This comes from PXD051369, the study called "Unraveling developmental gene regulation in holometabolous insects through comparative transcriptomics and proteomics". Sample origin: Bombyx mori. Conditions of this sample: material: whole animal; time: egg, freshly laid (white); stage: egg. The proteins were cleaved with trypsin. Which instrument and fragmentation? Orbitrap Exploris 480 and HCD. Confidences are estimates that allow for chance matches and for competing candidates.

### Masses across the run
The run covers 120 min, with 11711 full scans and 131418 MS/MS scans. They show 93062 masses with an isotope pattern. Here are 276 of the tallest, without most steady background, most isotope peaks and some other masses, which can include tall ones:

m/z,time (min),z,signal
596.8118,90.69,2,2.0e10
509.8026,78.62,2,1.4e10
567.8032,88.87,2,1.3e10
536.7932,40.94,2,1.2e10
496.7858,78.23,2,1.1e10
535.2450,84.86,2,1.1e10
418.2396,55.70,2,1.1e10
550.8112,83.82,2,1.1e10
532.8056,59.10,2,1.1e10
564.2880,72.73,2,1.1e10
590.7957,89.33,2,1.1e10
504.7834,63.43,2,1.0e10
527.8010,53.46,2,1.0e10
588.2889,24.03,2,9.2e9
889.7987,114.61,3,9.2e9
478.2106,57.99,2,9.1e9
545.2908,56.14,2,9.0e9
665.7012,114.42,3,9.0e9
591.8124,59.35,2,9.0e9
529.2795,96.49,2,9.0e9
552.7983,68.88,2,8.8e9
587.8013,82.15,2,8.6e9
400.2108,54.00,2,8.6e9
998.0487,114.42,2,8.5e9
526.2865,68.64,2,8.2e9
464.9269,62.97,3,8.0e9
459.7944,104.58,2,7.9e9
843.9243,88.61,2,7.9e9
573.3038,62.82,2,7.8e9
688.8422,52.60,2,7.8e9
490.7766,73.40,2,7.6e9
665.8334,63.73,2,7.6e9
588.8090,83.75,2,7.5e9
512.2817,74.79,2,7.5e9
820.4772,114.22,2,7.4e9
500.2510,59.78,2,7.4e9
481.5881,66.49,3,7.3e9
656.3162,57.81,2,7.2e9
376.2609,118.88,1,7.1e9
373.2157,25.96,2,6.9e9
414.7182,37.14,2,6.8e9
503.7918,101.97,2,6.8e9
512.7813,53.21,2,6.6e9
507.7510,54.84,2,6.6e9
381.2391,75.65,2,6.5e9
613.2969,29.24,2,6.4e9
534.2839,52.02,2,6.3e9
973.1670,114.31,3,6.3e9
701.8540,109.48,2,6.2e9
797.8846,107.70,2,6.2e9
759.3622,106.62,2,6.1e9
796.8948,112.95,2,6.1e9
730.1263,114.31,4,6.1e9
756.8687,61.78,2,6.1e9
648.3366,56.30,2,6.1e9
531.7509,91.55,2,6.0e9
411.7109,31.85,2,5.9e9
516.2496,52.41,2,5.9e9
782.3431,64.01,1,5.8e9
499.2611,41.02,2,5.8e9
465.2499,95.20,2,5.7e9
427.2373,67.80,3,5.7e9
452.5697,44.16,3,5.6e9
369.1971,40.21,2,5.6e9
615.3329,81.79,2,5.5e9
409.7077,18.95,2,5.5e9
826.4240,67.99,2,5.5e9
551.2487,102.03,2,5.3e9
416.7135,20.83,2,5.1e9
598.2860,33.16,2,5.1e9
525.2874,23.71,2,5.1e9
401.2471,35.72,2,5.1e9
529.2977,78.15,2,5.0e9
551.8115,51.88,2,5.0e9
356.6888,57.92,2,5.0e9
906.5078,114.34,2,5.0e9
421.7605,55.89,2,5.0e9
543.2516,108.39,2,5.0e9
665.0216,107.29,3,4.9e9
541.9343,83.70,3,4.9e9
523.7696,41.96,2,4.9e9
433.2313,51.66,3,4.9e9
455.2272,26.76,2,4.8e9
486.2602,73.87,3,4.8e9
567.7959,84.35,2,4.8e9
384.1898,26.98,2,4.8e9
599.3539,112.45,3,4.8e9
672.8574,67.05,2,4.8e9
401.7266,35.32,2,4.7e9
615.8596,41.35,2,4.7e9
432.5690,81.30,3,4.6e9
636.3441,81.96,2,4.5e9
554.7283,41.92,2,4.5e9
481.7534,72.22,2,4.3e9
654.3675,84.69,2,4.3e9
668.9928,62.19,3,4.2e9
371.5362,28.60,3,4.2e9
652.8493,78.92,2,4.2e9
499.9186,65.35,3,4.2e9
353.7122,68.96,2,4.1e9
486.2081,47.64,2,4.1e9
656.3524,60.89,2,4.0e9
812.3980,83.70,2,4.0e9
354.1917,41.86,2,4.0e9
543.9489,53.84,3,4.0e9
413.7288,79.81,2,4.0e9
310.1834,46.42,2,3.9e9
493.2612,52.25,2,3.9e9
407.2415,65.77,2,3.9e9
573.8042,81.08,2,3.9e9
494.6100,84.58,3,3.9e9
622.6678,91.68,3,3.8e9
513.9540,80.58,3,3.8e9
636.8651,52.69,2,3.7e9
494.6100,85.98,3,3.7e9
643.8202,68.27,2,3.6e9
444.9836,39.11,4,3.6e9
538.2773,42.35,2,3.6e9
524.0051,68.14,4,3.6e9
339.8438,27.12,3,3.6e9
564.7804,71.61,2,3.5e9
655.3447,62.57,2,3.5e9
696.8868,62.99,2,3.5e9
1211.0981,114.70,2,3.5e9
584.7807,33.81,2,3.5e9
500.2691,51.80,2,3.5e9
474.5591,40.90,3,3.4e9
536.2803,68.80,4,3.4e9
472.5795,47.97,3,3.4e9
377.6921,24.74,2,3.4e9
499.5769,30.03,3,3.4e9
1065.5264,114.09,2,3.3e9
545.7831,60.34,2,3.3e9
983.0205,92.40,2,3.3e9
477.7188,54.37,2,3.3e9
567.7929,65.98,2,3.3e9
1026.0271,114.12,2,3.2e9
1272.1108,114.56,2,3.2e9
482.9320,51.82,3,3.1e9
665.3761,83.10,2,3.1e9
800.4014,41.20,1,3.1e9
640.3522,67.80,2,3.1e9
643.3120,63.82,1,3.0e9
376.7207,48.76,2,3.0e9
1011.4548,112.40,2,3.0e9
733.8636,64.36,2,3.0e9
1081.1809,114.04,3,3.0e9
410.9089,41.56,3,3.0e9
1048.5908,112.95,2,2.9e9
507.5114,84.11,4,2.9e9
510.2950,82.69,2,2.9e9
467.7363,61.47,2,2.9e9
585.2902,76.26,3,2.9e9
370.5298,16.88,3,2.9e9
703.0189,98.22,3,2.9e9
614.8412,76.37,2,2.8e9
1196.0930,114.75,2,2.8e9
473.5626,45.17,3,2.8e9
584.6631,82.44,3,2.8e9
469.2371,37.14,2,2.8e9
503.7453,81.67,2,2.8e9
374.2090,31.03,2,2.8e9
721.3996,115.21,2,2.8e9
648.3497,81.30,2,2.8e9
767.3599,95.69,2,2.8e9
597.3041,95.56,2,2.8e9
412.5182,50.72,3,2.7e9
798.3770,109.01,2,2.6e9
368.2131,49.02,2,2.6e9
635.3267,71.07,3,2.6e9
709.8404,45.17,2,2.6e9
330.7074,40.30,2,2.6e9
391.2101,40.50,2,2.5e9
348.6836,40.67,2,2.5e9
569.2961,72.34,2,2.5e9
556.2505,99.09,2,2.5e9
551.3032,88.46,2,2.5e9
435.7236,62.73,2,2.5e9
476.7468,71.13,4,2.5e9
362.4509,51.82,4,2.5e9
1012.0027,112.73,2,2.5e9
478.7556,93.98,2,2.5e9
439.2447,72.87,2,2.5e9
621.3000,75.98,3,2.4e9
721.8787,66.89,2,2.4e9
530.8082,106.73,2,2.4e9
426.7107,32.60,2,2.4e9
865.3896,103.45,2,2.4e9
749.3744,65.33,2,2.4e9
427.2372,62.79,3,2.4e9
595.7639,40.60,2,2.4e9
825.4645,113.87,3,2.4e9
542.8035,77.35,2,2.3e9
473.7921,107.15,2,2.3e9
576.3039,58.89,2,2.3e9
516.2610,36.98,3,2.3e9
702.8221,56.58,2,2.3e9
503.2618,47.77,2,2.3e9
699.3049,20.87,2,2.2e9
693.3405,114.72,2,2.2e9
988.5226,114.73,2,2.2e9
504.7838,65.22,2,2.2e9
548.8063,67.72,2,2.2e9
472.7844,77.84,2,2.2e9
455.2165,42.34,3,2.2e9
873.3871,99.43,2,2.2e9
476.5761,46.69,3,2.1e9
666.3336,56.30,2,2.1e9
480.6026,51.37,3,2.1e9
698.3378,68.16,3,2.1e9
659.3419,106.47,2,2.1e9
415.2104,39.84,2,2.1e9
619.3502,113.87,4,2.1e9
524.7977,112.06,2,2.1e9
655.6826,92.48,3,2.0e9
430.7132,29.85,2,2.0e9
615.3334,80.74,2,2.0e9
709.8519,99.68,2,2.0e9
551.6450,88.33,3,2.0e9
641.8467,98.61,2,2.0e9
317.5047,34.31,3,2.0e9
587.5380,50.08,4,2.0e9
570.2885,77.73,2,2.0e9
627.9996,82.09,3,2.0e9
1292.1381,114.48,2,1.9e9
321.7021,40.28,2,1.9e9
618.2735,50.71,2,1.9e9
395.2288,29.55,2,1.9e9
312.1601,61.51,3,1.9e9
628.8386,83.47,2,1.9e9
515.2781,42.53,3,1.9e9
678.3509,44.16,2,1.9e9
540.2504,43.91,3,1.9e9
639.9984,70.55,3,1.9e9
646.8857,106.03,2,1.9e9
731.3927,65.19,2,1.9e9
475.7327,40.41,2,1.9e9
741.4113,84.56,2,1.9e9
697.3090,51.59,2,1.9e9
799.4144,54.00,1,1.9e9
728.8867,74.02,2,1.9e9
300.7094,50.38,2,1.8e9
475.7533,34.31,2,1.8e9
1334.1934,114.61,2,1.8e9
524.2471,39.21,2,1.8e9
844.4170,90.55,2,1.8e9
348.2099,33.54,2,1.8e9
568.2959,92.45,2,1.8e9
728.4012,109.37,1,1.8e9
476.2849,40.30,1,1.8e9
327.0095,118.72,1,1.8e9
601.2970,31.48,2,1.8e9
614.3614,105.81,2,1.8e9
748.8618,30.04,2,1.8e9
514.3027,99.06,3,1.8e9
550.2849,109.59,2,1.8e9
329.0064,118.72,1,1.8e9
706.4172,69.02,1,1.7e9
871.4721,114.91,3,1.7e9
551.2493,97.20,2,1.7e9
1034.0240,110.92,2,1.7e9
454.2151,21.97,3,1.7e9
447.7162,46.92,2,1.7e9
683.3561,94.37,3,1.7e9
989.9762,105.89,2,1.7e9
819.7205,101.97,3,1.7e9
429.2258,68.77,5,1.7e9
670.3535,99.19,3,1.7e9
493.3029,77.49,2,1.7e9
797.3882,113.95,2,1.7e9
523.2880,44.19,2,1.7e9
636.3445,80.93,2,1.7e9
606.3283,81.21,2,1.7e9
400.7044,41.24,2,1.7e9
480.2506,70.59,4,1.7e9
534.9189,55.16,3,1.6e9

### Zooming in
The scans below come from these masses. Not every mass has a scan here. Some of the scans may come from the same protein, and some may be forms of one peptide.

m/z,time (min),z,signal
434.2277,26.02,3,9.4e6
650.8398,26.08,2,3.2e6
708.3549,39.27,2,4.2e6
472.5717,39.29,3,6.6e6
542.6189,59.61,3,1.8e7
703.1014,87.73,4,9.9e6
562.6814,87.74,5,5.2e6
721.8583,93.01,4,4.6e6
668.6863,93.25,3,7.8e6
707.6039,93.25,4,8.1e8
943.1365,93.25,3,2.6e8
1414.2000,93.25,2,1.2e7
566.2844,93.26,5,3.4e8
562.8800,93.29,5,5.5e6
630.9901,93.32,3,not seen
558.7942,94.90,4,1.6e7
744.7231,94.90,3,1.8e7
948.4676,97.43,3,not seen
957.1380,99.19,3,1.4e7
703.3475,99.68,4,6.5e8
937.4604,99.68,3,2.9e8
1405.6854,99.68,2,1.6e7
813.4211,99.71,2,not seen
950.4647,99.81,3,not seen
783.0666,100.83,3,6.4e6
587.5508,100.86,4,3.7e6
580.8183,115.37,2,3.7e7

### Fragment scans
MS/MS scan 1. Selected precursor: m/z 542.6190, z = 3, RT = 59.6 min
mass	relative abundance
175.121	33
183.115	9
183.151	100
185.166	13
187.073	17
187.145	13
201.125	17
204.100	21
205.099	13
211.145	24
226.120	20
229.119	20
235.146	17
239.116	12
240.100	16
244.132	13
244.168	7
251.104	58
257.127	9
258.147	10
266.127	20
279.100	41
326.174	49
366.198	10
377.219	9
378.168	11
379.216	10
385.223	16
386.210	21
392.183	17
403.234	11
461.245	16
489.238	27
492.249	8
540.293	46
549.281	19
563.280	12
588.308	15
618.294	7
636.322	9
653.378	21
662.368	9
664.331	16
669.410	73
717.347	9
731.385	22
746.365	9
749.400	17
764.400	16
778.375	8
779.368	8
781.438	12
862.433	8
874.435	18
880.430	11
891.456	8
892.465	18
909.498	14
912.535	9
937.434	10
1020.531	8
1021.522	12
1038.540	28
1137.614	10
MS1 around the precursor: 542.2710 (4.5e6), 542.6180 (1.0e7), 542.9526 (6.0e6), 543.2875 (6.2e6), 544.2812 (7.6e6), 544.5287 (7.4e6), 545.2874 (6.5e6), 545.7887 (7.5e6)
Ranking:
- PLDYVEQQIHQQK - secure
Source protein: Egg-specific protein (693022, Q17219)
Fragment annotation:
a2: 183.151
b2: 211.145
y2-17: 258.147
b3: 326.174
internal DYV: 378.168
y3-18: 385.223
y3-17: 386.210
internal LDY: 392.183
y3: 403.234
a4: 461.245
b4: 489.238
y4: 540.293
b5: 588.308
y5: 653.378
b6: 717.347
y6: 781.438
y7-17: 892.465
y7: 909.498
y8-18: 1020.531
y8-17: 1021.522
y8: 1038.540
y9: 1137.614

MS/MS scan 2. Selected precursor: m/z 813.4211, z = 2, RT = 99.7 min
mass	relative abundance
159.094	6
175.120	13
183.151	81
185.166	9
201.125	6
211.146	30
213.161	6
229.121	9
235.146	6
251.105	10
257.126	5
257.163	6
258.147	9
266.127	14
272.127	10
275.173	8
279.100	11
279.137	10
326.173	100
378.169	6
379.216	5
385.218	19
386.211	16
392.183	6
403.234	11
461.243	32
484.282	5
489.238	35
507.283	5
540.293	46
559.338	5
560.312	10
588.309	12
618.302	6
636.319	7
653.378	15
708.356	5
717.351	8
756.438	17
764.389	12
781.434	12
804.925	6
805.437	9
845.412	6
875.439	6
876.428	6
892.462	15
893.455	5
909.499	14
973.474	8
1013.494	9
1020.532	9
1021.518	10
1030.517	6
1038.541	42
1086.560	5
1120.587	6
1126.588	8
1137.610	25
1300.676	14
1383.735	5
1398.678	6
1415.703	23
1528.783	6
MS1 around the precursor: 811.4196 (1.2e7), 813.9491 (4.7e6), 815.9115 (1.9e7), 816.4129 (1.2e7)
The same neutral mass as scan 1, in a different charge state, but 40 min later. Shared peaks include scan 1's b6, y3, y4, y5, y6, y7, y8 and y9.
Ranking:
- PLDYVEQQIHQQK - secure
Source protein: Egg-specific protein (693022, Q17219)
Fragment annotation:
a2: 183.151
internal LD-28: 201.125
b2: 211.146
internal LD: 229.121
internal DY-28: 251.105
internal QQ: 257.126
y2-18: 257.163
y2-17: 258.147
internal HQ: 266.127
y2: 275.173
internal DY: 279.100
b3: 326.173
internal DYV: 378.169
internal LDY: 392.183
y3: 403.234
a4: 461.243
b4: 489.238
y4: 540.293
a5: 560.312
b5: 588.309
y5: 653.378
y11(2+): 708.356
b6: 717.351
y6: 781.434
b7: 845.412
y7-17: 892.462
y7: 909.499
b8: 973.474
y8-18: 1020.532
y8-17: 1021.518
y8: 1038.541
b9: 1086.560
y9-17: 1120.587
y9: 1137.610
y10: 1300.676
y11-17: 1398.678
y11: 1415.703
y12: 1528.783

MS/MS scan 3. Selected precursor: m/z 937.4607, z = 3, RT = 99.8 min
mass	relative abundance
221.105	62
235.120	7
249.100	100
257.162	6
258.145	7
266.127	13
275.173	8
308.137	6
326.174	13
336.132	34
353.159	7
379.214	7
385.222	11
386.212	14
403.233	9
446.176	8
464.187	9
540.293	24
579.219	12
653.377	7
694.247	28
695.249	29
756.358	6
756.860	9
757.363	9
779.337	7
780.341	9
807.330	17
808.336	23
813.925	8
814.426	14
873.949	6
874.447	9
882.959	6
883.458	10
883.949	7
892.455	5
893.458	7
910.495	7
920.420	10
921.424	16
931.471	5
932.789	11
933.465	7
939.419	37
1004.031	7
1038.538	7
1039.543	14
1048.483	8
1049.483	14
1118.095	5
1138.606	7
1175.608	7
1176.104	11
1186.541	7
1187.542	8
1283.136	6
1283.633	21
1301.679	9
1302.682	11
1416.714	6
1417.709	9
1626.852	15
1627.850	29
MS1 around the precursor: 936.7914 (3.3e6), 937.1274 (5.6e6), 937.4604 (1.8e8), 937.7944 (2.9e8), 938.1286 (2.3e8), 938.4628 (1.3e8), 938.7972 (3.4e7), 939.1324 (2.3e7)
Relative to scan 1, the neutral mass is about 1184.53 Da heavier. Shared peaks include scan 1's y3, y4, y5 and y8.
Ranking:
- [Gln->pyro-Glu]-QHSQDDIIQHPLDYVEQQIHQQK - secure
Source protein: Egg-specific protein (693022, Q17219)
Fragment annotation:
a2: 221.105
internal HP: 235.120
b2: 249.100
y2-18: 257.162
y2-17: 258.145
internal QH: 266.127
y2: 275.173
a3: 308.137
internal PLD: 326.174
b3: 336.132
internal HSQ: 353.159
internal IQH: 379.214
y3-18: 385.222
y3: 403.233
b4-18: 446.176
b4: 464.187
y4: 540.293
b5: 579.219
y5: 653.377
b6: 694.247
a7: 779.337
b7: 807.330
b8: 920.420
y8: 1038.538
b9: 1048.483
y10-17: 1283.633

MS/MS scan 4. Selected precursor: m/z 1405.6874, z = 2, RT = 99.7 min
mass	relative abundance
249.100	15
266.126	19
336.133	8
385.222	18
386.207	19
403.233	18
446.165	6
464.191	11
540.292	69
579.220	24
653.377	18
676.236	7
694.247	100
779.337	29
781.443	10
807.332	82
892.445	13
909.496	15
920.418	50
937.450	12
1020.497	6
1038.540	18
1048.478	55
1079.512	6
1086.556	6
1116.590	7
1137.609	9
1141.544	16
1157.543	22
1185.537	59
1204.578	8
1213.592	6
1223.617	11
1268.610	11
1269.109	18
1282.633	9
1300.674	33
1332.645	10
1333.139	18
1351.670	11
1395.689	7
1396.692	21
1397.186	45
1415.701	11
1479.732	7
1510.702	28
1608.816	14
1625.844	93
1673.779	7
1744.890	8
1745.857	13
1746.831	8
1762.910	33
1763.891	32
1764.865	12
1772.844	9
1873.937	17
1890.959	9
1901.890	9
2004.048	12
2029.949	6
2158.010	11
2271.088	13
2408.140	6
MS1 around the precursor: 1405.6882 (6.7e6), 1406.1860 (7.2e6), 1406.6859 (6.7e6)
Same neutral mass as scan 3, at another charge and at about the same time. Recurring here: scan 3's b6, b7, b8, b9, y3, y4, y5 and y8.
Ranking:
- [Gln->pyro-Glu]-QHSQDDIIQHPLDYVEQQIHQQK - secure
Source protein: Egg-specific protein (693022, Q17219)
Fragment annotation:
b2: 249.100
internal QH: 266.126
b3: 336.133
y3-18: 385.222
y3-17: 386.207
y3: 403.233
b4: 464.191
y4: 540.292
b5: 579.220
y5: 653.377
b6-18: 676.236
b6: 694.247
a7: 779.337
y6: 781.443
b7: 807.332
y7: 909.496
b8: 920.418
y8: 1038.540
b9: 1048.478
b18(2+): 1079.512
y18(2+): 1116.590
y9: 1137.609
a10: 1157.543
b10: 1185.537
b20(2+): 1204.578
b21(2+): 1268.610
b21(2+) isotope: 1269.109
y10: 1300.674
b22(2+): 1332.645
b22(2+) isotope: 1333.139
b12: 1395.689
prec-18(2+): 1396.692
prec-17(2+): 1397.186
y11: 1415.701
b13: 1510.702
y13-17: 1608.816
y13: 1625.844
b14: 1673.779
y14-18: 1744.890
y14-17: 1745.857
y14: 1762.910
b15: 1772.844
y15-17: 1873.937
y15: 1890.959
b16: 1901.890
y16: 2004.048
b17: 2029.949
b18: 2158.010
b19: 2271.088
b20: 2408.140

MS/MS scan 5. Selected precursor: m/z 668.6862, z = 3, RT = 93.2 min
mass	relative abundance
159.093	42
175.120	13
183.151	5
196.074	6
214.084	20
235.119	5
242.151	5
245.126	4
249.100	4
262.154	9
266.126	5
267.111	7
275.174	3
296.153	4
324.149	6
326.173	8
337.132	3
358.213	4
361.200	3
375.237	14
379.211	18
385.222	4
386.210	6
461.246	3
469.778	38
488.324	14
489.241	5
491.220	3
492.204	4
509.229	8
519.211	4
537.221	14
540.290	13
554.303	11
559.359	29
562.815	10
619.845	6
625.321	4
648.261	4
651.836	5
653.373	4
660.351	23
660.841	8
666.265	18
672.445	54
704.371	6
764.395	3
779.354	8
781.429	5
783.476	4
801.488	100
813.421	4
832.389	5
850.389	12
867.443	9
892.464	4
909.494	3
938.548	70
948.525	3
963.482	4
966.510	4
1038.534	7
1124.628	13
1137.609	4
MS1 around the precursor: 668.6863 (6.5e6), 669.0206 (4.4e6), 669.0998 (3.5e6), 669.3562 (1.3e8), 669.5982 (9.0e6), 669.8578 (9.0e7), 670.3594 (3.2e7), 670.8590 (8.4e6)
Against scan 1, this peptide measures about 378.20 Da heavier. The peaks in common include scan 1's y4, y5, y6, y7, y8 and y9. Moved by the same mass: that scan's b3 to 704.371 (b6 here), b4 to 867.443 (b7 here), b5 to 966.510 (b8 here).
Ranking:
- IQHPLDYVEQQIHQQK - probable
Source protein: Egg-specific protein (693022, Q17219)
Fragment annotation:
b2: 242.151
y2: 275.174
b3-18: 361.200
b3: 379.211
y3-18: 385.222
y3-17: 386.210
y4: 540.290
y5: 653.373
b6: 704.371
y6-17: 764.395
y6: 781.429
y13(2+): 813.421
b7: 867.443
y7-17: 892.464
y7: 909.494
b8: 966.510
y8: 1038.534
y9: 1137.609

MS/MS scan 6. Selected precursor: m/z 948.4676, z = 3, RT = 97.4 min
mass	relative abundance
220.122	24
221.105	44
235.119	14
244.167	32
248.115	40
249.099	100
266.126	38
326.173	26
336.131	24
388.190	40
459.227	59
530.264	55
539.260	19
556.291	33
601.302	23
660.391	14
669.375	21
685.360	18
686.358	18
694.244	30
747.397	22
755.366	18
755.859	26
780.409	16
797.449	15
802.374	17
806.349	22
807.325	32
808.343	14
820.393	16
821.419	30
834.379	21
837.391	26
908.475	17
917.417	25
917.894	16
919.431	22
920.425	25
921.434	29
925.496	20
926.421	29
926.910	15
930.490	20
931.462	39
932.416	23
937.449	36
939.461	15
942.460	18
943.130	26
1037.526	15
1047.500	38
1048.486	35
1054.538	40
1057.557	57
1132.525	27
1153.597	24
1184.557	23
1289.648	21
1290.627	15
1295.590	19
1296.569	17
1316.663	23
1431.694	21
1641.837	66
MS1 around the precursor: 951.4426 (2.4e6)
Ranking:
- QHSQDDIIQHPLDYVEQQIH[Oxidation]QQK - uncertain
Source protein: Egg-specific protein (693022, Q17219), if the peptide is right
Fragment annotation:
internal HP: 235.119
b2-18: 248.115
b2-17: 249.099
b2: 266.126
internal PLD: 326.173
b3-17: 336.131
y4-17: 539.260
y4: 556.291
y5: 669.375
b6-17: 694.244
b13-18(2+): 755.366
b13-17(2+): 755.859
y6-17: 780.409
y6: 797.449
b7-18: 806.349
b7-17: 807.325
y13(2+): 821.419
b14-17(2+): 837.391
y7-17: 908.475
b8-18: 919.431
b8-17: 920.425
b8-17 isotope: 921.434
y7: 925.496
b8: 937.449
prec-18(3+): 942.460
y8-17: 1037.526
b9-18: 1047.500
b9-17: 1048.486
y8: 1054.538
y9: 1153.597
b10-18: 1184.557
y21(2+): 1289.648
y10: 1316.663
y11: 1431.694
y13: 1641.837

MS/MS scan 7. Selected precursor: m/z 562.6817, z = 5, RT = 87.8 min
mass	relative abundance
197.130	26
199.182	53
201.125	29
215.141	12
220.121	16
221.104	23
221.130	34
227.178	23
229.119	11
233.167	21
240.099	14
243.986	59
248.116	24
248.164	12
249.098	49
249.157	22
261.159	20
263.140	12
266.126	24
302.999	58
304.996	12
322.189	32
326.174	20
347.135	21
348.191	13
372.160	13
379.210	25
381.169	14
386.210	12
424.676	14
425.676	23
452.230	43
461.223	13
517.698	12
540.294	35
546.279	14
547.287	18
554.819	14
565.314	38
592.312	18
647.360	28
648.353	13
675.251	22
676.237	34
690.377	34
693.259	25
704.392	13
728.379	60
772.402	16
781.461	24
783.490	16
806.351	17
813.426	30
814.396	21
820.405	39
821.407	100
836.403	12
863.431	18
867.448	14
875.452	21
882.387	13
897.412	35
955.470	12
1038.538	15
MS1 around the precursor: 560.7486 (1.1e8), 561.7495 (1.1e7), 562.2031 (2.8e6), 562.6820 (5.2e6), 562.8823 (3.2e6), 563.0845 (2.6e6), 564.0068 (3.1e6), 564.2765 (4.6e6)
Ranking:
- QHSQD[Dehydrated]DIIQHPLDYVEQQIHQQK - outside chance
- QHSQDD[Dehydrated]IIQHPLDYVEQQIHQQK - outside chance
- QHS[Dehydrated]QDDIIQHPLDYVEQQIHQQK - outside chance
Source protein: Egg-specific protein (693022, Q17219), if the peptide is right
Fragment annotation for the first candidate:
b2-18: 248.116
b2-17: 249.098
b2: 266.126
b6(2+): 347.135
y3-17: 386.210
y4: 540.294
b6-18: 675.251
b6-17: 676.237
b6: 693.259
b7: 806.351
y13(2+): 813.426
y8: 1038.538

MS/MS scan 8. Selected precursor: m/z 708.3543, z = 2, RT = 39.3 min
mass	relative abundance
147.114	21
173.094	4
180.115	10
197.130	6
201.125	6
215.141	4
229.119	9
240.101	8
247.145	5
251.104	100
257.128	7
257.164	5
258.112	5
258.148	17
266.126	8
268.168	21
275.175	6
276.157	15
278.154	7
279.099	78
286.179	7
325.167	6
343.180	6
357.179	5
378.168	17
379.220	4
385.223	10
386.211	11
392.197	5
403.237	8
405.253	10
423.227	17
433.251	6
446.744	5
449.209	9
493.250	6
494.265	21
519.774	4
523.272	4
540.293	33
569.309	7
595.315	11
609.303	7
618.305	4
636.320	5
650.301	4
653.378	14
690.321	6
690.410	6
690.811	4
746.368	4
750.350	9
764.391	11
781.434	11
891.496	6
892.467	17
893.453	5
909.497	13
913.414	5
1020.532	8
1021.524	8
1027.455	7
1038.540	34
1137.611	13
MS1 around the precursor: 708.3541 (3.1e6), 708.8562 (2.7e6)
Compared with scan 2, this peptide measures about 210.13 Da lighter. The peaks in common include scan 2's y2, y3, y4, y5, y6, y7, y8 and y9. Moved by the same mass: scan 2's b4 to 279.099 (b2 here), b5 to 378.168 (b3 here).
Ranking:
- DYVEQQIHQQK - secure
Source protein: Egg-specific protein (693022, Q17219)
Fragment annotation:
y1: 147.114
internal VE-28: 201.125
internal VE: 229.119
internal EQ-18: 240.101
a2: 251.104
internal QQ: 257.128
y2-18: 257.164
internal EQ: 258.112
y2-17: 258.148
internal HQ: 266.126
y2: 275.175
b2: 279.099
internal VEQ: 357.179
b3: 378.168
y3-18: 385.223
y3: 403.237
y8(2+): 519.774
y4: 540.293
y9(2+): 569.309
y5: 653.378
y6: 781.434
y7-17: 892.467
y7: 909.497
y8-18: 1020.532
y8: 1038.540
y9: 1137.611

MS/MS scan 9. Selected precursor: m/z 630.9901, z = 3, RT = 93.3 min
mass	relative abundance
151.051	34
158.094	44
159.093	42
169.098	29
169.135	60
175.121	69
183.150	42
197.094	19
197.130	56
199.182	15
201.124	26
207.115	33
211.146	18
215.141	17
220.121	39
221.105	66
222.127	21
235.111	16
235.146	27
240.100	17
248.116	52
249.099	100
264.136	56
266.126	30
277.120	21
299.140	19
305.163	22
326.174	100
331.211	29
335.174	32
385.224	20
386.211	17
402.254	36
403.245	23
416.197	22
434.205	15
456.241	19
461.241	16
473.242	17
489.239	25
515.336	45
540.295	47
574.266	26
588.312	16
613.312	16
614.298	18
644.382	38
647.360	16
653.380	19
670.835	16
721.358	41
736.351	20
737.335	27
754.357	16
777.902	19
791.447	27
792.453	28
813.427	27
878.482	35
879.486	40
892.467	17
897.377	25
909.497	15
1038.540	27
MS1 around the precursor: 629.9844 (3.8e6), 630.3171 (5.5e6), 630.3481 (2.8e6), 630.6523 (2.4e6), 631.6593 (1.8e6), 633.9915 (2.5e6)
Relative to scan 5, the neutral mass is about 113.09 Da lighter. Recurring here: that scan's y4, y5, y7, y8 and y13(2+). Moved by the same mass: scan 5's b3 to 266.126 (b2 here), b7 to 754.357 (b6 here).
Ranking:
- QHPLDYVEQQIHQQK - probable
Source protein: Egg-specific protein (693022, Q17219)
Fragment annotation:
b2-18: 248.116
b2-17: 249.099
b2: 266.126
internal PLD: 326.174
y3-18: 385.224
y3-17: 386.211
internal PLDY: 489.239
y4: 540.295
b5-17: 574.266
y5: 653.380
b6-18: 736.351
b6-17: 737.335
b6: 754.357
y13(2+): 813.427
y7-17: 892.467
y7: 909.497
y8: 1038.540

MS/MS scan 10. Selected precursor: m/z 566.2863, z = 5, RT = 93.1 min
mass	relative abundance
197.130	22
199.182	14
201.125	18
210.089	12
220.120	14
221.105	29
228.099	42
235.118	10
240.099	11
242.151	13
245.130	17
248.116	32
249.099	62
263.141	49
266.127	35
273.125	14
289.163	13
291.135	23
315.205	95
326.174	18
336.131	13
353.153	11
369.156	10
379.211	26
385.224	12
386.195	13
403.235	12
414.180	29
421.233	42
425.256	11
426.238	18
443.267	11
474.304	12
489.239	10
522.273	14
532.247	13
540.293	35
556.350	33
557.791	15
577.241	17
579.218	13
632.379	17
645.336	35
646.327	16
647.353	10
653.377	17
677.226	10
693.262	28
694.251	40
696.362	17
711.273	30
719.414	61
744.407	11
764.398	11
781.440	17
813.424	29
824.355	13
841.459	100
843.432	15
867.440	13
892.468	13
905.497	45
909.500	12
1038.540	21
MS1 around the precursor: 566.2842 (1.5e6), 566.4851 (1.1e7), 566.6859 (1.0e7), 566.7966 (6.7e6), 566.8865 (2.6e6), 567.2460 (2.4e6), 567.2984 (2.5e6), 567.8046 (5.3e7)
Relative to scan 3, the neutral mass is about 17.03 Da heavier. Shared peaks include scan 3's y3, y4, y5 and y8. Moved by the same mass: that scan's b2 to 266.127, b6 to 711.273, b7 to 824.355.
Ranking:
- QHSQDDIIQHPLDYVEQQIHQQK - secure
Source protein: Egg-specific protein (693022, Q17219)
Fragment annotation:
b2-18: 248.116
b2-17: 249.099
b2: 266.127
internal PLD: 326.174
b3-17: 336.131
internal IQH: 379.211
y3-18: 385.224
y3: 403.235
internal PLDY: 489.239
y4: 540.293
b5-17: 579.218
y5: 653.377
b6-18: 693.262
b6-17: 694.251
b6: 711.273
y6: 781.440
y13(2+): 813.424
b7: 824.355
y7-17: 892.468
y7: 909.500
y8: 1038.540

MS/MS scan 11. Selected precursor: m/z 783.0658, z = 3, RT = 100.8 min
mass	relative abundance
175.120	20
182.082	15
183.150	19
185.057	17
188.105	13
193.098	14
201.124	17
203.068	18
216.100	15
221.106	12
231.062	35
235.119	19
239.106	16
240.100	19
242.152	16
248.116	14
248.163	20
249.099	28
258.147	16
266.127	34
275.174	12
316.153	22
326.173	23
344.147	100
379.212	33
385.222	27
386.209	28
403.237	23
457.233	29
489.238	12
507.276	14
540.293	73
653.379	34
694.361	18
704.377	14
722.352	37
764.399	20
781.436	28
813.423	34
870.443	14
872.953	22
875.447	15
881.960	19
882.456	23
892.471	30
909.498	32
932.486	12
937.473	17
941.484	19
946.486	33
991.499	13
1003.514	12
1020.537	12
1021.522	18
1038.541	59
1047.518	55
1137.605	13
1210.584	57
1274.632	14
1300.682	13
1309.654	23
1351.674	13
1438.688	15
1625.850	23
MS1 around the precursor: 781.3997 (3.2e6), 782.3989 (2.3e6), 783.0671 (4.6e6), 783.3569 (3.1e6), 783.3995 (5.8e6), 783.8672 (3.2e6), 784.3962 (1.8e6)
Against scan 5, this peptide measures about 343.14 Da heavier. Recurring here: scan 5's y2, y4, y5, y6, y7, y8, y9 and y13(2+). Shifted by that mass: scan 5's b3 to 722.352 (b6 here), b6 to 1047.518 (b9 here), b7 to 1210.584 (b10 here), b8 to 1309.654 (b11 here).
Ranking:
- DDIIQHPLDYVEQQIHQQK - secure
Source protein: Egg-specific protein (693022, Q17219)
Fragment annotation:
a2: 203.068
b2: 231.062
internal HP: 235.119
internal IQ: 242.152
y2-17: 258.147
internal QH: 266.127
y2: 275.174
a3: 316.153
internal PLD: 326.173
b3: 344.147
internal IQH: 379.212
y3-18: 385.222
y3-17: 386.209
y3: 403.237
b4: 457.233
internal PLDY: 489.238
y4: 540.293
y5: 653.379
a6: 694.361
b6: 722.352
y6: 781.436
y13(2+): 813.423
y14-18(2+): 872.953
y14(2+): 881.960
y14(2+) isotope: 882.456
y7-17: 892.471
y7: 909.498
b8: 932.486
y15-17(2+): 937.473
y8-18: 1020.537
y8-17: 1021.522
y8: 1038.541
b9: 1047.518
y9: 1137.605
b10: 1210.584
y10: 1300.682
b11: 1309.654
b12: 1438.688
y13: 1625.850

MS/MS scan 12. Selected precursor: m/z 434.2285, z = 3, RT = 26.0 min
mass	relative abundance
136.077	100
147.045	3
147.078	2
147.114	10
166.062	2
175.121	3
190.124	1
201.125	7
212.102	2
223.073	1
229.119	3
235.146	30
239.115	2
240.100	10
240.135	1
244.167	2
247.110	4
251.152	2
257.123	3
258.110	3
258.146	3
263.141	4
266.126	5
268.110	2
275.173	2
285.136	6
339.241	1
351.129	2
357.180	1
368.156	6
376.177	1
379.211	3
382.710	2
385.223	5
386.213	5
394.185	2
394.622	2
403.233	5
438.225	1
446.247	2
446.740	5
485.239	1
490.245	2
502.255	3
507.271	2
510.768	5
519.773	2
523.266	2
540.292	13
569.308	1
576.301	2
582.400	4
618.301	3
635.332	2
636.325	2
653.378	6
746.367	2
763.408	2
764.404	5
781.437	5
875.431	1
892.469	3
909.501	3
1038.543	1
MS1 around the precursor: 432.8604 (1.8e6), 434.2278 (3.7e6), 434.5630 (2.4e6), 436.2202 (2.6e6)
Compared with scan 8, the neutral mass is about 115.03 Da lighter. Shared peaks include that scan's y3, y4, y5, y6, y7, y8, y8(2+) and y9(2+). Shifted by that mass: scan 8's b3 to 263.141 (b2 here).
Ranking:
- YVEQQIHQQK - secure
Source protein: Egg-specific protein (693022, Q17219)
Fragment annotation:
Y immonium: 136.077
y1: 147.114
internal VE-28: 201.125
internal VE: 229.119
a2: 235.146
internal EQ-18: 240.100
internal IH: 251.152
internal EQ: 258.110
y2-17: 258.146
b2: 263.141
internal HQ: 266.126
y2: 275.173
internal VEQ: 357.180
internal QIH: 379.211
y6-17(2+): 382.710
y3-18: 385.223
internal HQQ: 394.185
y3: 403.233
y7-17(2+): 446.740
internal VEQQ: 485.239
internal QQIH: 507.271
y8-18(2+): 510.768
y8(2+): 519.773
y4-17: 523.266
y4: 540.292
y9(2+): 569.308
y5: 653.378
y6-17: 764.404
y6: 781.437
y7-17: 892.469
y7: 909.501
y8: 1038.543

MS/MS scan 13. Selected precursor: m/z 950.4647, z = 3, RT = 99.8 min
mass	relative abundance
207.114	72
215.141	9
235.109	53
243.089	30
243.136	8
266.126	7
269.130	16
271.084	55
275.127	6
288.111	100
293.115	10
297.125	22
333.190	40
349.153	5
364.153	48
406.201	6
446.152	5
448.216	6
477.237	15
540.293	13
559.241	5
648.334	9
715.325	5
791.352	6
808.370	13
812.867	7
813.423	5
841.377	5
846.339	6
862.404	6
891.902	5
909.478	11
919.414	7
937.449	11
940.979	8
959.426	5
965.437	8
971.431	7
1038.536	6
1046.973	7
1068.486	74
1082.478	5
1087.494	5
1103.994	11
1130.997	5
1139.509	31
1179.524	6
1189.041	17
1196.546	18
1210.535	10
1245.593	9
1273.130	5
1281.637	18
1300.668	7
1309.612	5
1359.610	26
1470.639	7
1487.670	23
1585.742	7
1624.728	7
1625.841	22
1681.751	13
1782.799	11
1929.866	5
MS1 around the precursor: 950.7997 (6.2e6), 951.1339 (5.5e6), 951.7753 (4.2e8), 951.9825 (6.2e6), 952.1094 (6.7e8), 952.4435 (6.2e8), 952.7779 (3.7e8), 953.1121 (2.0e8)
Ranking:
- QHSQDDIIQHPLDYVEQQIHQQK plus a sodium ion in place of a proton (+21.982 Da), site not determined - uncertain
Source protein: Egg-specific protein (693022, Q17219), if the peptide is right
Fragment annotation:
b2: 266.126
y4: 540.293
y13(2+): 813.423
b7: 846.339
b8: 959.426
y8: 1038.536
b9: 1087.494
y10: 1300.668
y13: 1625.841

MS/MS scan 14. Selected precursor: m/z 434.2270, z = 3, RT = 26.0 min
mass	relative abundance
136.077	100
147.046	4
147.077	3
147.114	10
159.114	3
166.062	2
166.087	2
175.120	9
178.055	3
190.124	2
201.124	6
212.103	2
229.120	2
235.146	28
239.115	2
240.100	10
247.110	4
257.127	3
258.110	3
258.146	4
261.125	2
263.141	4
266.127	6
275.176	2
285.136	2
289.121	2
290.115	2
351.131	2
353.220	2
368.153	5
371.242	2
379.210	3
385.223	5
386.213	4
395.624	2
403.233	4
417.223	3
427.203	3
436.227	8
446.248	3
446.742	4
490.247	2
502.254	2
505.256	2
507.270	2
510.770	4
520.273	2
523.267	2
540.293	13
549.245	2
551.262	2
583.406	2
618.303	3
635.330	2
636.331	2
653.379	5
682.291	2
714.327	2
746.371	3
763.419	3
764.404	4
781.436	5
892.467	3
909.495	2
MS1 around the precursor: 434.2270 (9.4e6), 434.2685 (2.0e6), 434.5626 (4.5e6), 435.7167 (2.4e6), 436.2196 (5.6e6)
Same precursor as scan 12 and at about the same time. Recurring here: that scan's b2, y1, y2, y3, y4, y5, y6 and y7.
Ranking:
- YVEQQIHQQK - secure
Source protein: Egg-specific protein (693022, Q17219)
Fragment annotation:
Y immonium: 136.077
y1: 147.114
internal VE-28: 201.124
internal VE: 229.120
a2: 235.146
internal EQ-18: 240.100
internal QQ: 257.127
internal EQ: 258.110
y2-17: 258.146
b2: 263.141
internal HQ: 266.127
y2: 275.176
internal QIH: 379.210
y3-18: 385.223
y3: 403.233
y7-17(2+): 446.742
internal QQIH: 507.270
y8-18(2+): 510.770
y4-17: 523.267
y4: 540.293
y5: 653.379
y6-17: 764.404
y6: 781.436
y7-17: 892.467
y7: 909.495

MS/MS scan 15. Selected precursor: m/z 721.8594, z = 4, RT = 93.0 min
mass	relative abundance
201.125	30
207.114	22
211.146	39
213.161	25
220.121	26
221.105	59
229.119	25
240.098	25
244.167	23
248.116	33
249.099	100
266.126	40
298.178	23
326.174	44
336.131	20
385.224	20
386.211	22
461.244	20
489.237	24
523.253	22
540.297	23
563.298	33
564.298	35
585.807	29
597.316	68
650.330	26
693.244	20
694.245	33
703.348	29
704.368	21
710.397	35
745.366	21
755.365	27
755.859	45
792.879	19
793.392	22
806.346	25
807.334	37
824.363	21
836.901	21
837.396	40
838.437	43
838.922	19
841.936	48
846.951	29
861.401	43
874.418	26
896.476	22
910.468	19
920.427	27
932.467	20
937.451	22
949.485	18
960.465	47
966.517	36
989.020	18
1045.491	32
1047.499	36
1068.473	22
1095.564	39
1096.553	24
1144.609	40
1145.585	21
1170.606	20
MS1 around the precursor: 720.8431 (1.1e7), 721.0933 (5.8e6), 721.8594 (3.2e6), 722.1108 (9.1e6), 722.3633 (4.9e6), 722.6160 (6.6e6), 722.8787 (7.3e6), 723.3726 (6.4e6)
Compared with scan 10, the neutral mass is about 57.01 Da heavier. Shared peaks include scan 10's b2 and b7. Shifted by that mass, divided by the ion's charge: scan 10's y4 to 597.316, y5 to 710.397, y7 to 966.517, y8 to 1095.564, y13(2+) to 841.936.
Ranking:
- QHSQDDIIQHPLDYVEQQIH[Carbamidomethyl]QQK - favoured
Source protein: Egg-specific protein (693022, Q17219), if the peptide is right
Fragment annotation:
internal DI-28: 201.125
internal PL: 211.146
internal DI: 229.119
b2-18: 248.116
b2-17: 249.099
b2: 266.126
internal PLD: 326.174
b3-17: 336.131
y3-18: 385.224
y3-17: 386.211
internal PLDY: 489.237
internal QQIH[Carbamidomethyl]: 564.298
y4: 597.316
b6-17: 694.245
y5: 710.397
b13-18(2+): 755.365
b13-17(2+): 755.859
y12(2+): 793.392
b7-18: 806.346
b7-17: 807.334
b7: 824.363
b14-18(2+): 836.901
b14-17(2+): 837.396
y13(2+): 841.936
y14(2+): 910.468
b8-17: 920.427
b8: 937.451
y7-17: 949.485
y7: 966.517
b9-18: 1047.499
y8: 1095.564

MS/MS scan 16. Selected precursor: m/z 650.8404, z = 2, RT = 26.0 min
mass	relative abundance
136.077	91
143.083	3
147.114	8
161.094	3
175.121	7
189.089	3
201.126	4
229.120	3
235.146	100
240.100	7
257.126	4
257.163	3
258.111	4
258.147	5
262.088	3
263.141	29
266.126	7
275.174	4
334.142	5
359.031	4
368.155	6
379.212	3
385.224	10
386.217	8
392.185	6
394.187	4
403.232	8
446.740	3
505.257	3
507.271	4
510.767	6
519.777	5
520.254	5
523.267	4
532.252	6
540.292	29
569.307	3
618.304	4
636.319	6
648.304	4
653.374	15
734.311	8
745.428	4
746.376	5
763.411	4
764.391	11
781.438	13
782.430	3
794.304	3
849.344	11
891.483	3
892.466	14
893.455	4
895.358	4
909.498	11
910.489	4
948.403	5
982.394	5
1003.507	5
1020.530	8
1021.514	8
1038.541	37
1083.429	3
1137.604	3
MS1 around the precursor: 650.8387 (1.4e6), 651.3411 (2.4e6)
The same neutral mass as scan 12, at another charge and at about the same time. Recurring here: scan 12's y3, y4, y5, y6, y7, y8, y8(2+) and y9(2+).
Ranking:
- YVEQQIHQQK - secure
Source protein: Egg-specific protein (693022, Q17219)
Fragment annotation:
Y immonium: 136.077
y1: 147.114
internal VE-28: 201.126
internal VE: 229.120
a2: 235.146
internal EQ-18: 240.100
internal QQ: 257.126
y2-18: 257.163
internal EQ: 258.111
y2-17: 258.147
b2: 263.141
internal HQ: 266.126
y2: 275.174
internal QIH: 379.212
y3-18: 385.224
b3: 392.185
internal HQQ: 394.187
y3: 403.232
y7-17(2+): 446.740
internal QQIH: 507.271
y8-18(2+): 510.767
y8(2+): 519.777
y4-17: 523.267
y4: 540.292
y9(2+): 569.307
b5: 648.304
y5: 653.374
y6: 781.438
y7-17: 892.466
y7: 909.498
y8-18: 1020.530
y8-17: 1021.514
y8: 1038.541
y9: 1137.604

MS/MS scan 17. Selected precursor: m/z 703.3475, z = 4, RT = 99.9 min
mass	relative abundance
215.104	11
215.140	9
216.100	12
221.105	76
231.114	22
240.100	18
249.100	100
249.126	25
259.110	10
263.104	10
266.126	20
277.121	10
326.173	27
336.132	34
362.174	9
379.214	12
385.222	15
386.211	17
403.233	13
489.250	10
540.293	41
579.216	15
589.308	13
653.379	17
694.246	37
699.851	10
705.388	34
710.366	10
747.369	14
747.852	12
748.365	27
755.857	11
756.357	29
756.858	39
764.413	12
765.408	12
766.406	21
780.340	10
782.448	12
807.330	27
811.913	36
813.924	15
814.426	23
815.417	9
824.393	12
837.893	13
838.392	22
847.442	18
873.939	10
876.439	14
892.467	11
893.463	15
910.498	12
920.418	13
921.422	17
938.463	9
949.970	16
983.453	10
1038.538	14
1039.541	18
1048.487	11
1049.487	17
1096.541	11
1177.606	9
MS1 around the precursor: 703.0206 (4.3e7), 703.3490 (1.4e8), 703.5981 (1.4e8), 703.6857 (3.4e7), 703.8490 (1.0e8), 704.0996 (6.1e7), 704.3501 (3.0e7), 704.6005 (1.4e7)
The same neutral mass as scan 3, in a different charge state and at about the same time. Shared peaks include scan 3's b6, b7, b8, b9, y3, y4, y5 and y8.
Ranking:
- [Gln->pyro-Glu]-QHSQDDIIQHPLDYVEQQIHQQK - secure
Source protein: Egg-specific protein (693022, Q17219)
Fragment annotation:
a2: 221.105
b2: 249.100
internal PLD: 326.173
b3: 336.132
internal IQH: 379.214
y3-18: 385.222
y3-17: 386.211
y3: 403.233
y4: 540.293
b5: 579.216
y5: 653.379
b6: 694.246
b13(2+): 755.857
y6-17: 764.413
b7: 807.330
y7-17: 892.467
b8: 920.418
y8: 1038.538
y8 isotope: 1039.541
b9: 1048.487

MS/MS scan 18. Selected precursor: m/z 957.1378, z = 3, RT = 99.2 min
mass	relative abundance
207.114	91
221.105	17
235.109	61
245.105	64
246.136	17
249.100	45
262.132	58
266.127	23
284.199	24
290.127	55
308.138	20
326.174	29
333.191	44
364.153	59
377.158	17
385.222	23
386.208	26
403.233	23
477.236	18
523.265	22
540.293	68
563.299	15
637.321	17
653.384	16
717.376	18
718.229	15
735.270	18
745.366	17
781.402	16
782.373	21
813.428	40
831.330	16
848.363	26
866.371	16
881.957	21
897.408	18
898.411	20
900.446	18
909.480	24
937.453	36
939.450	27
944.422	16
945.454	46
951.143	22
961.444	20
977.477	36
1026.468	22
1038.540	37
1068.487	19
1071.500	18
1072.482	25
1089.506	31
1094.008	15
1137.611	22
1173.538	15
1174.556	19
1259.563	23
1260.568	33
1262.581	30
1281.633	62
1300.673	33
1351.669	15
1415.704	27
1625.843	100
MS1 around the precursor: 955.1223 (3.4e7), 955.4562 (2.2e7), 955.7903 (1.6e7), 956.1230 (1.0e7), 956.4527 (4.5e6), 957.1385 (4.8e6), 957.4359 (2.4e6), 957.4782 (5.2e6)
Against scan 10, this peptide measures about 42.00 Da heavier. Recurring here: that scan's y3, y4, y5, y8 and y13(2+). Moved by the same mass: that scan's b7 to 866.371.
Ranking:
- [Acetyl]-QHSQDDIIQHPLDYVEQQIHQQK - favoured
Source protein: Egg-specific protein (693022, Q17219), if the peptide is right
Fragment annotation:
internal QH: 266.127
b2-18: 290.127
b2: 308.138
internal PLD: 326.174
b3-18: 377.158
y3-18: 385.222
y3-17: 386.208
y3: 403.233
y4-17: 523.265
y4: 540.293
y5: 653.384
b6-18: 735.270
y13(2+): 813.428
b7-18: 848.363
b7: 866.371
y14(2+): 881.957
y22(3+): 900.446
prec-18(3+): 951.143
b8-18: 961.444
y8: 1038.540
b9-18: 1089.506
y9: 1137.611
y21(2+): 1281.633
y10: 1300.673
y11: 1415.704
y13: 1625.843

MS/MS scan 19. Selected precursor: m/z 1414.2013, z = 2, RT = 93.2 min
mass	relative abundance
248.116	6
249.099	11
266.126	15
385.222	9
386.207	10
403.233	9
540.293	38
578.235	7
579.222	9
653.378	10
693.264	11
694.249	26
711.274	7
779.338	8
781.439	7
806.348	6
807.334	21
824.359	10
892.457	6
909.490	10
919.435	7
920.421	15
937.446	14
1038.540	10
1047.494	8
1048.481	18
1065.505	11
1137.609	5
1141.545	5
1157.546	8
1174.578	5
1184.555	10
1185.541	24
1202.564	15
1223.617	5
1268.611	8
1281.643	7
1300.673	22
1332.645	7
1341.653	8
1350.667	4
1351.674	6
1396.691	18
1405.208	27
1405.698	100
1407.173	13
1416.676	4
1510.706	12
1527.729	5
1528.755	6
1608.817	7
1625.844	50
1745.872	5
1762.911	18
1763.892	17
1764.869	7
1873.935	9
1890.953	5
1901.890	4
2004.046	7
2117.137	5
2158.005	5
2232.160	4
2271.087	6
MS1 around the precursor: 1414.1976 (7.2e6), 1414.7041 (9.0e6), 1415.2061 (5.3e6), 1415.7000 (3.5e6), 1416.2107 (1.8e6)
Same neutral mass as scan 10, at another charge and at about the same time. Recurring here: that scan's b6, b7, y3, y4, y5, y6, y7 and y8.
Ranking:
- QHSQDDIIQHPLDYVEQQIHQQK - secure
Source protein: Egg-specific protein (693022, Q17219)
Fragment annotation:
b2-18: 248.116
b2-17: 249.099
b2: 266.126
y3-18: 385.222
y3-17: 386.207
y3: 403.233
y4: 540.293
b5-18: 578.235
b5-17: 579.222
y5: 653.378
b6-18: 693.264
b6-17: 694.249
b6: 711.274
y6: 781.439
b7-18: 806.348
b7-17: 807.334
b7: 824.359
y7: 909.490
b8-18: 919.435
b8-17: 920.421
b8: 937.446
y8: 1038.540
b9-18: 1047.494
b9-17: 1048.481
b9: 1065.505
y9: 1137.609
b10-18: 1184.555
b10-17: 1185.541
b10: 1202.564
b21-17(2+): 1268.611
y21(2+): 1281.643
y10: 1300.673
b22-17(2+): 1332.645
y22-17(2+): 1341.653
prec-18(2+): 1405.208
prec-17(2+): 1405.698
b13-17: 1510.706
b13: 1527.729
y13-17: 1608.817
y13: 1625.844
y14-17: 1745.872
y14: 1762.911
y15-17: 1873.935
y15: 1890.953
b16-17: 1901.890
y16: 2004.046
y17: 2117.137
b18-17: 2158.005
y18: 2232.160
b19-17: 2271.087

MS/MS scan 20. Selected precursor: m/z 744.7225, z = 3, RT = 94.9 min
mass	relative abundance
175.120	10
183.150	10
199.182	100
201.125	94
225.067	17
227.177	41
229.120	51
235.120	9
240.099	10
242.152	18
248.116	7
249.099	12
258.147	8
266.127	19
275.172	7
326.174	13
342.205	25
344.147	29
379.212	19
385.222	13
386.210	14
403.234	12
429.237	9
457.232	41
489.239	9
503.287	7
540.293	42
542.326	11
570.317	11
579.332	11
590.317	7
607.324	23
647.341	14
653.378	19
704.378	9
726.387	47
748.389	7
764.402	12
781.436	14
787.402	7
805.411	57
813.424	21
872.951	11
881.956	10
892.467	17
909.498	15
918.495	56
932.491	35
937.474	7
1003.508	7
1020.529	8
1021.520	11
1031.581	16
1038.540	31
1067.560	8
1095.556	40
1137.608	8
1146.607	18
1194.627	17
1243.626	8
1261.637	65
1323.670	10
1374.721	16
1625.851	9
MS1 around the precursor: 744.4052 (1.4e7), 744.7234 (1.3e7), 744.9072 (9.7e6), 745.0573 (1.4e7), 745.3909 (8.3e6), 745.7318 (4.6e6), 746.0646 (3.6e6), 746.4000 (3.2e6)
Against scan 11, this peptide measures about 115.03 Da lighter. The peaks in common include scan 11's y5, y6, y7, y8, y9, y13, y13(2+) and y14(2+). Shifted by that mass: scan 11's b3 to 229.120 (b2 here), b4 to 342.205 (b3 here), b6 to 607.324 (b5 here), b9 to 932.491 (b8 here), b10 to 1095.556 (b9 here).
Ranking:
- DIIQHPLDYVEQQIHQQK - secure
Source protein: Egg-specific protein (693022, Q17219)
Fragment annotation:
internal II-28: 199.182
a2: 201.125
internal II: 227.177
b2: 229.120
internal HP: 235.120
internal IQ: 242.152
y2-17: 258.147
internal QH: 266.127
y2: 275.172
internal PLD: 326.174
b3: 342.205
internal IQH: 379.212
y3-18: 385.222
y3-17: 386.210
y3: 403.234
internal PLDY: 489.239
y4: 540.293
a5: 579.332
b5: 607.324
y5: 653.378
b6: 704.378
y6: 781.436
y13(2+): 813.424
y14-18(2+): 872.951
y14(2+): 881.956
y7-17: 892.467
y7: 909.498
b8: 932.491
y15-17(2+): 937.474
y8-18: 1020.529
y8-17: 1021.520
y8: 1038.540
a9: 1067.560
b9: 1095.556
y9: 1137.608
b10: 1194.627
b11: 1323.670
y13: 1625.851

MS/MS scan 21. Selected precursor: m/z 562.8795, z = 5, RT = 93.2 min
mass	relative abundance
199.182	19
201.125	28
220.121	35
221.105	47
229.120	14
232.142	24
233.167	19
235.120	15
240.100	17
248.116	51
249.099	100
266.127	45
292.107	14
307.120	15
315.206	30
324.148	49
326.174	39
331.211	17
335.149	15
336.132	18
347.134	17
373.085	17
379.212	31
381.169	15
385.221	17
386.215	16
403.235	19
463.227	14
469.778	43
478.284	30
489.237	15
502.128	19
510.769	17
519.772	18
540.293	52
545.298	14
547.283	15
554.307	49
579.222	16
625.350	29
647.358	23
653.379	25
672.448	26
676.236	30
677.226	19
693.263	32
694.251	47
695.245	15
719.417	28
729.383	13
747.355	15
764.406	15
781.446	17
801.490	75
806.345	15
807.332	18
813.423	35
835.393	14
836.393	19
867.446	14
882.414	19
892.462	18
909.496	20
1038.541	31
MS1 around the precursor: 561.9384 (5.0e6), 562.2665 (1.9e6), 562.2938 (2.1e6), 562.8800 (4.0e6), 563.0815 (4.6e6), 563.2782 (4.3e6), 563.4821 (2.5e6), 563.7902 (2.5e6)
The same neutral mass as scan 17, in a different charge state, but 7 min earlier. Recurring here: scan 17's b3, b5, b6, b7, y3, y4, y5 and y8.
Ranking:
- [Gln->pyro-Glu]-QHSQDDIIQHPLDYVEQQIHQQK - secure
Source protein: Egg-specific protein (693022, Q17219)
Fragment annotation:
a2: 221.105
b2: 249.099
internal PLD: 326.174
b3: 336.132
internal IQH: 379.212
y3-18: 385.221
y3: 403.235
internal PLDY: 489.237
y8-18(2+): 510.769
y8(2+): 519.772
y4: 540.293
b5: 579.222
y5: 653.379
b6-18: 676.236
b6-17: 677.226
b6: 694.251
b13-17(2+): 747.355
y6-17: 764.406
y6: 781.446
b7: 807.332
y13(2+): 813.423
y7-17: 892.462
y7: 909.496
y8: 1038.541

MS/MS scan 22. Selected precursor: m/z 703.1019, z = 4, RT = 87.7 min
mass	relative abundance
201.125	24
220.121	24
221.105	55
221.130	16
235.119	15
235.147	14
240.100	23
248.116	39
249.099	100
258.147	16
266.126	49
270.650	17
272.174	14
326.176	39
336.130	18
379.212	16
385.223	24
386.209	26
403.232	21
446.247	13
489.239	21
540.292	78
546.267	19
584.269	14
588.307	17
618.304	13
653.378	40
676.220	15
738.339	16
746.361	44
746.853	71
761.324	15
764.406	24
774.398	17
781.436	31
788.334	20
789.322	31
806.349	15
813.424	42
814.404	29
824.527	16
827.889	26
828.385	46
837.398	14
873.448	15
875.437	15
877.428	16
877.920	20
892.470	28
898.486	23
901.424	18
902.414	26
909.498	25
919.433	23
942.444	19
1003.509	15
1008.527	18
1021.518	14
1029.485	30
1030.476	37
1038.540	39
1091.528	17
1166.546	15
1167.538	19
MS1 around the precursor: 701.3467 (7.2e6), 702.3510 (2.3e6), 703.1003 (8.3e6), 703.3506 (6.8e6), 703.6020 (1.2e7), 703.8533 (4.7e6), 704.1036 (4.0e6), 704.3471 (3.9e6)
Ranking:
- QHSQD[Dehydrated]DIIQHPLDYVEQQIHQQK - uncertain
- QHSQDD[Dehydrated]IIQHPLDYVEQQIHQQK - uncertain
- QHS[Dehydrated]QDDIIQHPLDYVEQQIHQQK - outside chance
Source protein: Egg-specific protein (693022, Q17219)
Fragment annotation for the first candidate:
internal HP: 235.119
b2-18: 248.116
b2-17: 249.099
y2-17: 258.147
b2: 266.126
y4(2+): 270.650
internal PLD: 326.176
b3-17: 336.130
internal IQH: 379.212
y3-18: 385.223
y3-17: 386.209
y3: 403.232
internal PLDY: 489.239
y4: 540.292
b10-17(2+): 584.269
y14(3+): 588.307
y5: 653.378
b13-18(2+): 746.361
b13-17(2+): 746.853
y6-17: 764.406
y6: 781.436
b7-18: 788.334
b7-17: 789.322
b7: 806.349
y13(2+): 813.424
b14-18(2+): 827.889
b14-17(2+): 828.385
y14-17(2+): 873.448
b15-18(2+): 877.428
b15-17(2+): 877.920
y7-17: 892.470
b8-18: 901.424
b8-17: 902.414
y7: 909.498
b8: 919.433
b16-17(2+): 942.444
y8-17: 1021.518
b9-18: 1029.485
y8: 1038.540
b10-18: 1166.546

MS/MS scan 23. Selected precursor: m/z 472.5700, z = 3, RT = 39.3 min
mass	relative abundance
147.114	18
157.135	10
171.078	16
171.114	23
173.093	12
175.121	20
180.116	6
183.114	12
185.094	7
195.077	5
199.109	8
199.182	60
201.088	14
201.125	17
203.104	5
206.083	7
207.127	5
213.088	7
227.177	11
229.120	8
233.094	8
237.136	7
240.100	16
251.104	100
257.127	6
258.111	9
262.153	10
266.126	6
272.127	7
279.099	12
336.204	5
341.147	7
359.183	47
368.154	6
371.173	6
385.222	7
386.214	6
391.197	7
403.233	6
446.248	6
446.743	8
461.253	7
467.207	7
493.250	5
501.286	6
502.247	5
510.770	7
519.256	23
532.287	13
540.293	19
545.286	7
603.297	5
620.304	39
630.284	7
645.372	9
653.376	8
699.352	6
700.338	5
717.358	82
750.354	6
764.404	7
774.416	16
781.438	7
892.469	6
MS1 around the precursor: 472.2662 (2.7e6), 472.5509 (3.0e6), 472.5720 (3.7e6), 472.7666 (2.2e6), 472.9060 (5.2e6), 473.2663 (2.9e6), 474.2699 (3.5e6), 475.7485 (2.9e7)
Same neutral mass as scan 8, in a different charge state and at about the same time. Recurring here: scan 8's b2, y1, y3, y4, y5 and y6.
Ranking:
- DYVEQQIHQQK - probable
Source protein: Egg-specific protein (693022, Q17219)
Fragment annotation:
y1: 147.114
a2: 251.104
b2: 279.099
y3-18: 385.222
y3: 403.233
y7-17(2+): 446.743
y8-18(2+): 510.770
y4: 540.293
y5: 653.376
y6-17: 764.404
y6: 781.438
y7-17: 892.469

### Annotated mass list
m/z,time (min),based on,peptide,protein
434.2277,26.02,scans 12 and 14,YVEQQIHQQK,Egg-specific protein (Q17219)
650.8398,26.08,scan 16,YVEQQIHQQK,Egg-specific protein (Q17219)
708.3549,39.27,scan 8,DYVEQQIHQQK,Egg-specific protein (Q17219)
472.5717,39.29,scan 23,DYVEQQIHQQK,Egg-specific protein (Q17219)
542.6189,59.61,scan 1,PLDYVEQQIHQQK,Egg-specific protein (Q17219)
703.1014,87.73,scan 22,QHSQD[Dehydrated]DIIQHPLDYVEQQIHQQK (site uncertain),Egg-specific protein (Q17219)
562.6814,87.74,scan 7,QHSQD[Dehydrated]DIIQHPLDYVEQQIHQQK (only a guess),"Egg-specific protein (Q17219), if the peptide is right"
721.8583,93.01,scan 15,QHSQDDIIQHPLDYVEQQIH[Carbamidomethyl]QQK (uncertain),"Egg-specific protein (Q17219), if the peptide is right"
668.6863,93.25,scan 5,IQHPLDYVEQQIHQQK,Egg-specific protein (Q17219)
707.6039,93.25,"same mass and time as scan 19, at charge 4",QHSQDDIIQHPLDYVEQQIHQQK,Egg-specific protein (Q17219)
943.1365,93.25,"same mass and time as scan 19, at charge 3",QHSQDDIIQHPLDYVEQQIHQQK,Egg-specific protein (Q17219)
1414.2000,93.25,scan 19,QHSQDDIIQHPLDYVEQQIHQQK,Egg-specific protein (Q17219)
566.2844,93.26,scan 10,QHSQDDIIQHPLDYVEQQIHQQK,Egg-specific protein (Q17219)
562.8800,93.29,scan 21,[Gln->pyro-Glu]-QHSQDDIIQHPLDYVEQQIHQQK,Egg-specific protein (Q17219)
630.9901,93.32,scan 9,QHPLDYVEQQIHQQK,Egg-specific protein (Q17219)
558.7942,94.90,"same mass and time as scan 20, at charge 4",DIIQHPLDYVEQQIHQQK,Egg-specific protein (Q17219)
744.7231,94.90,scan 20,DIIQHPLDYVEQQIHQQK,Egg-specific protein (Q17219)
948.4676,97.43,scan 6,QHSQDDIIQHPLDYVEQQIH[Oxidation]QQK (only a guess),"Egg-specific protein (Q17219), if the peptide is right"
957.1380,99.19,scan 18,[Acetyl]-QHSQDDIIQHPLDYVEQQIHQQK (uncertain),"Egg-specific protein (Q17219), if the peptide is right"
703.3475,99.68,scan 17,[Gln->pyro-Glu]-QHSQDDIIQHPLDYVEQQIHQQK,Egg-specific protein (Q17219)
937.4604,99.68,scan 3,[Gln->pyro-Glu]-QHSQDDIIQHPLDYVEQQIHQQK,Egg-specific protein (Q17219)
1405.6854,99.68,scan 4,[Gln->pyro-Glu]-QHSQDDIIQHPLDYVEQQIHQQK,Egg-specific protein (Q17219)
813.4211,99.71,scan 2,PLDYVEQQIHQQK,Egg-specific protein (Q17219)
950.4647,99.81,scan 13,QHSQDDIIQHPLDYVEQQIHQQK + a sodium ion in place of a proton (+21.982 Da) (site open) (only a guess),"Egg-specific protein (Q17219), if the peptide is right"
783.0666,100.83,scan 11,DDIIQHPLDYVEQQIHQQK,Egg-specific protein (Q17219)
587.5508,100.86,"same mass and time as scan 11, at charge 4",DDIIQHPLDYVEQQIHQQK,Egg-specific protein (Q17219)
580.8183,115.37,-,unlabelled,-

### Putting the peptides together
- Scans 1, 2, 3, 4, 5, 8, 9, 10, 11, 12, 14, 16, 17, 19, 20, 21, 22 and 23: 8 peptides of Egg-specific protein (693022, Q17219). These scans cover residues 25-47 of its 559 residues. Scans 6, 7, 13, 15 and 18 may belong here too.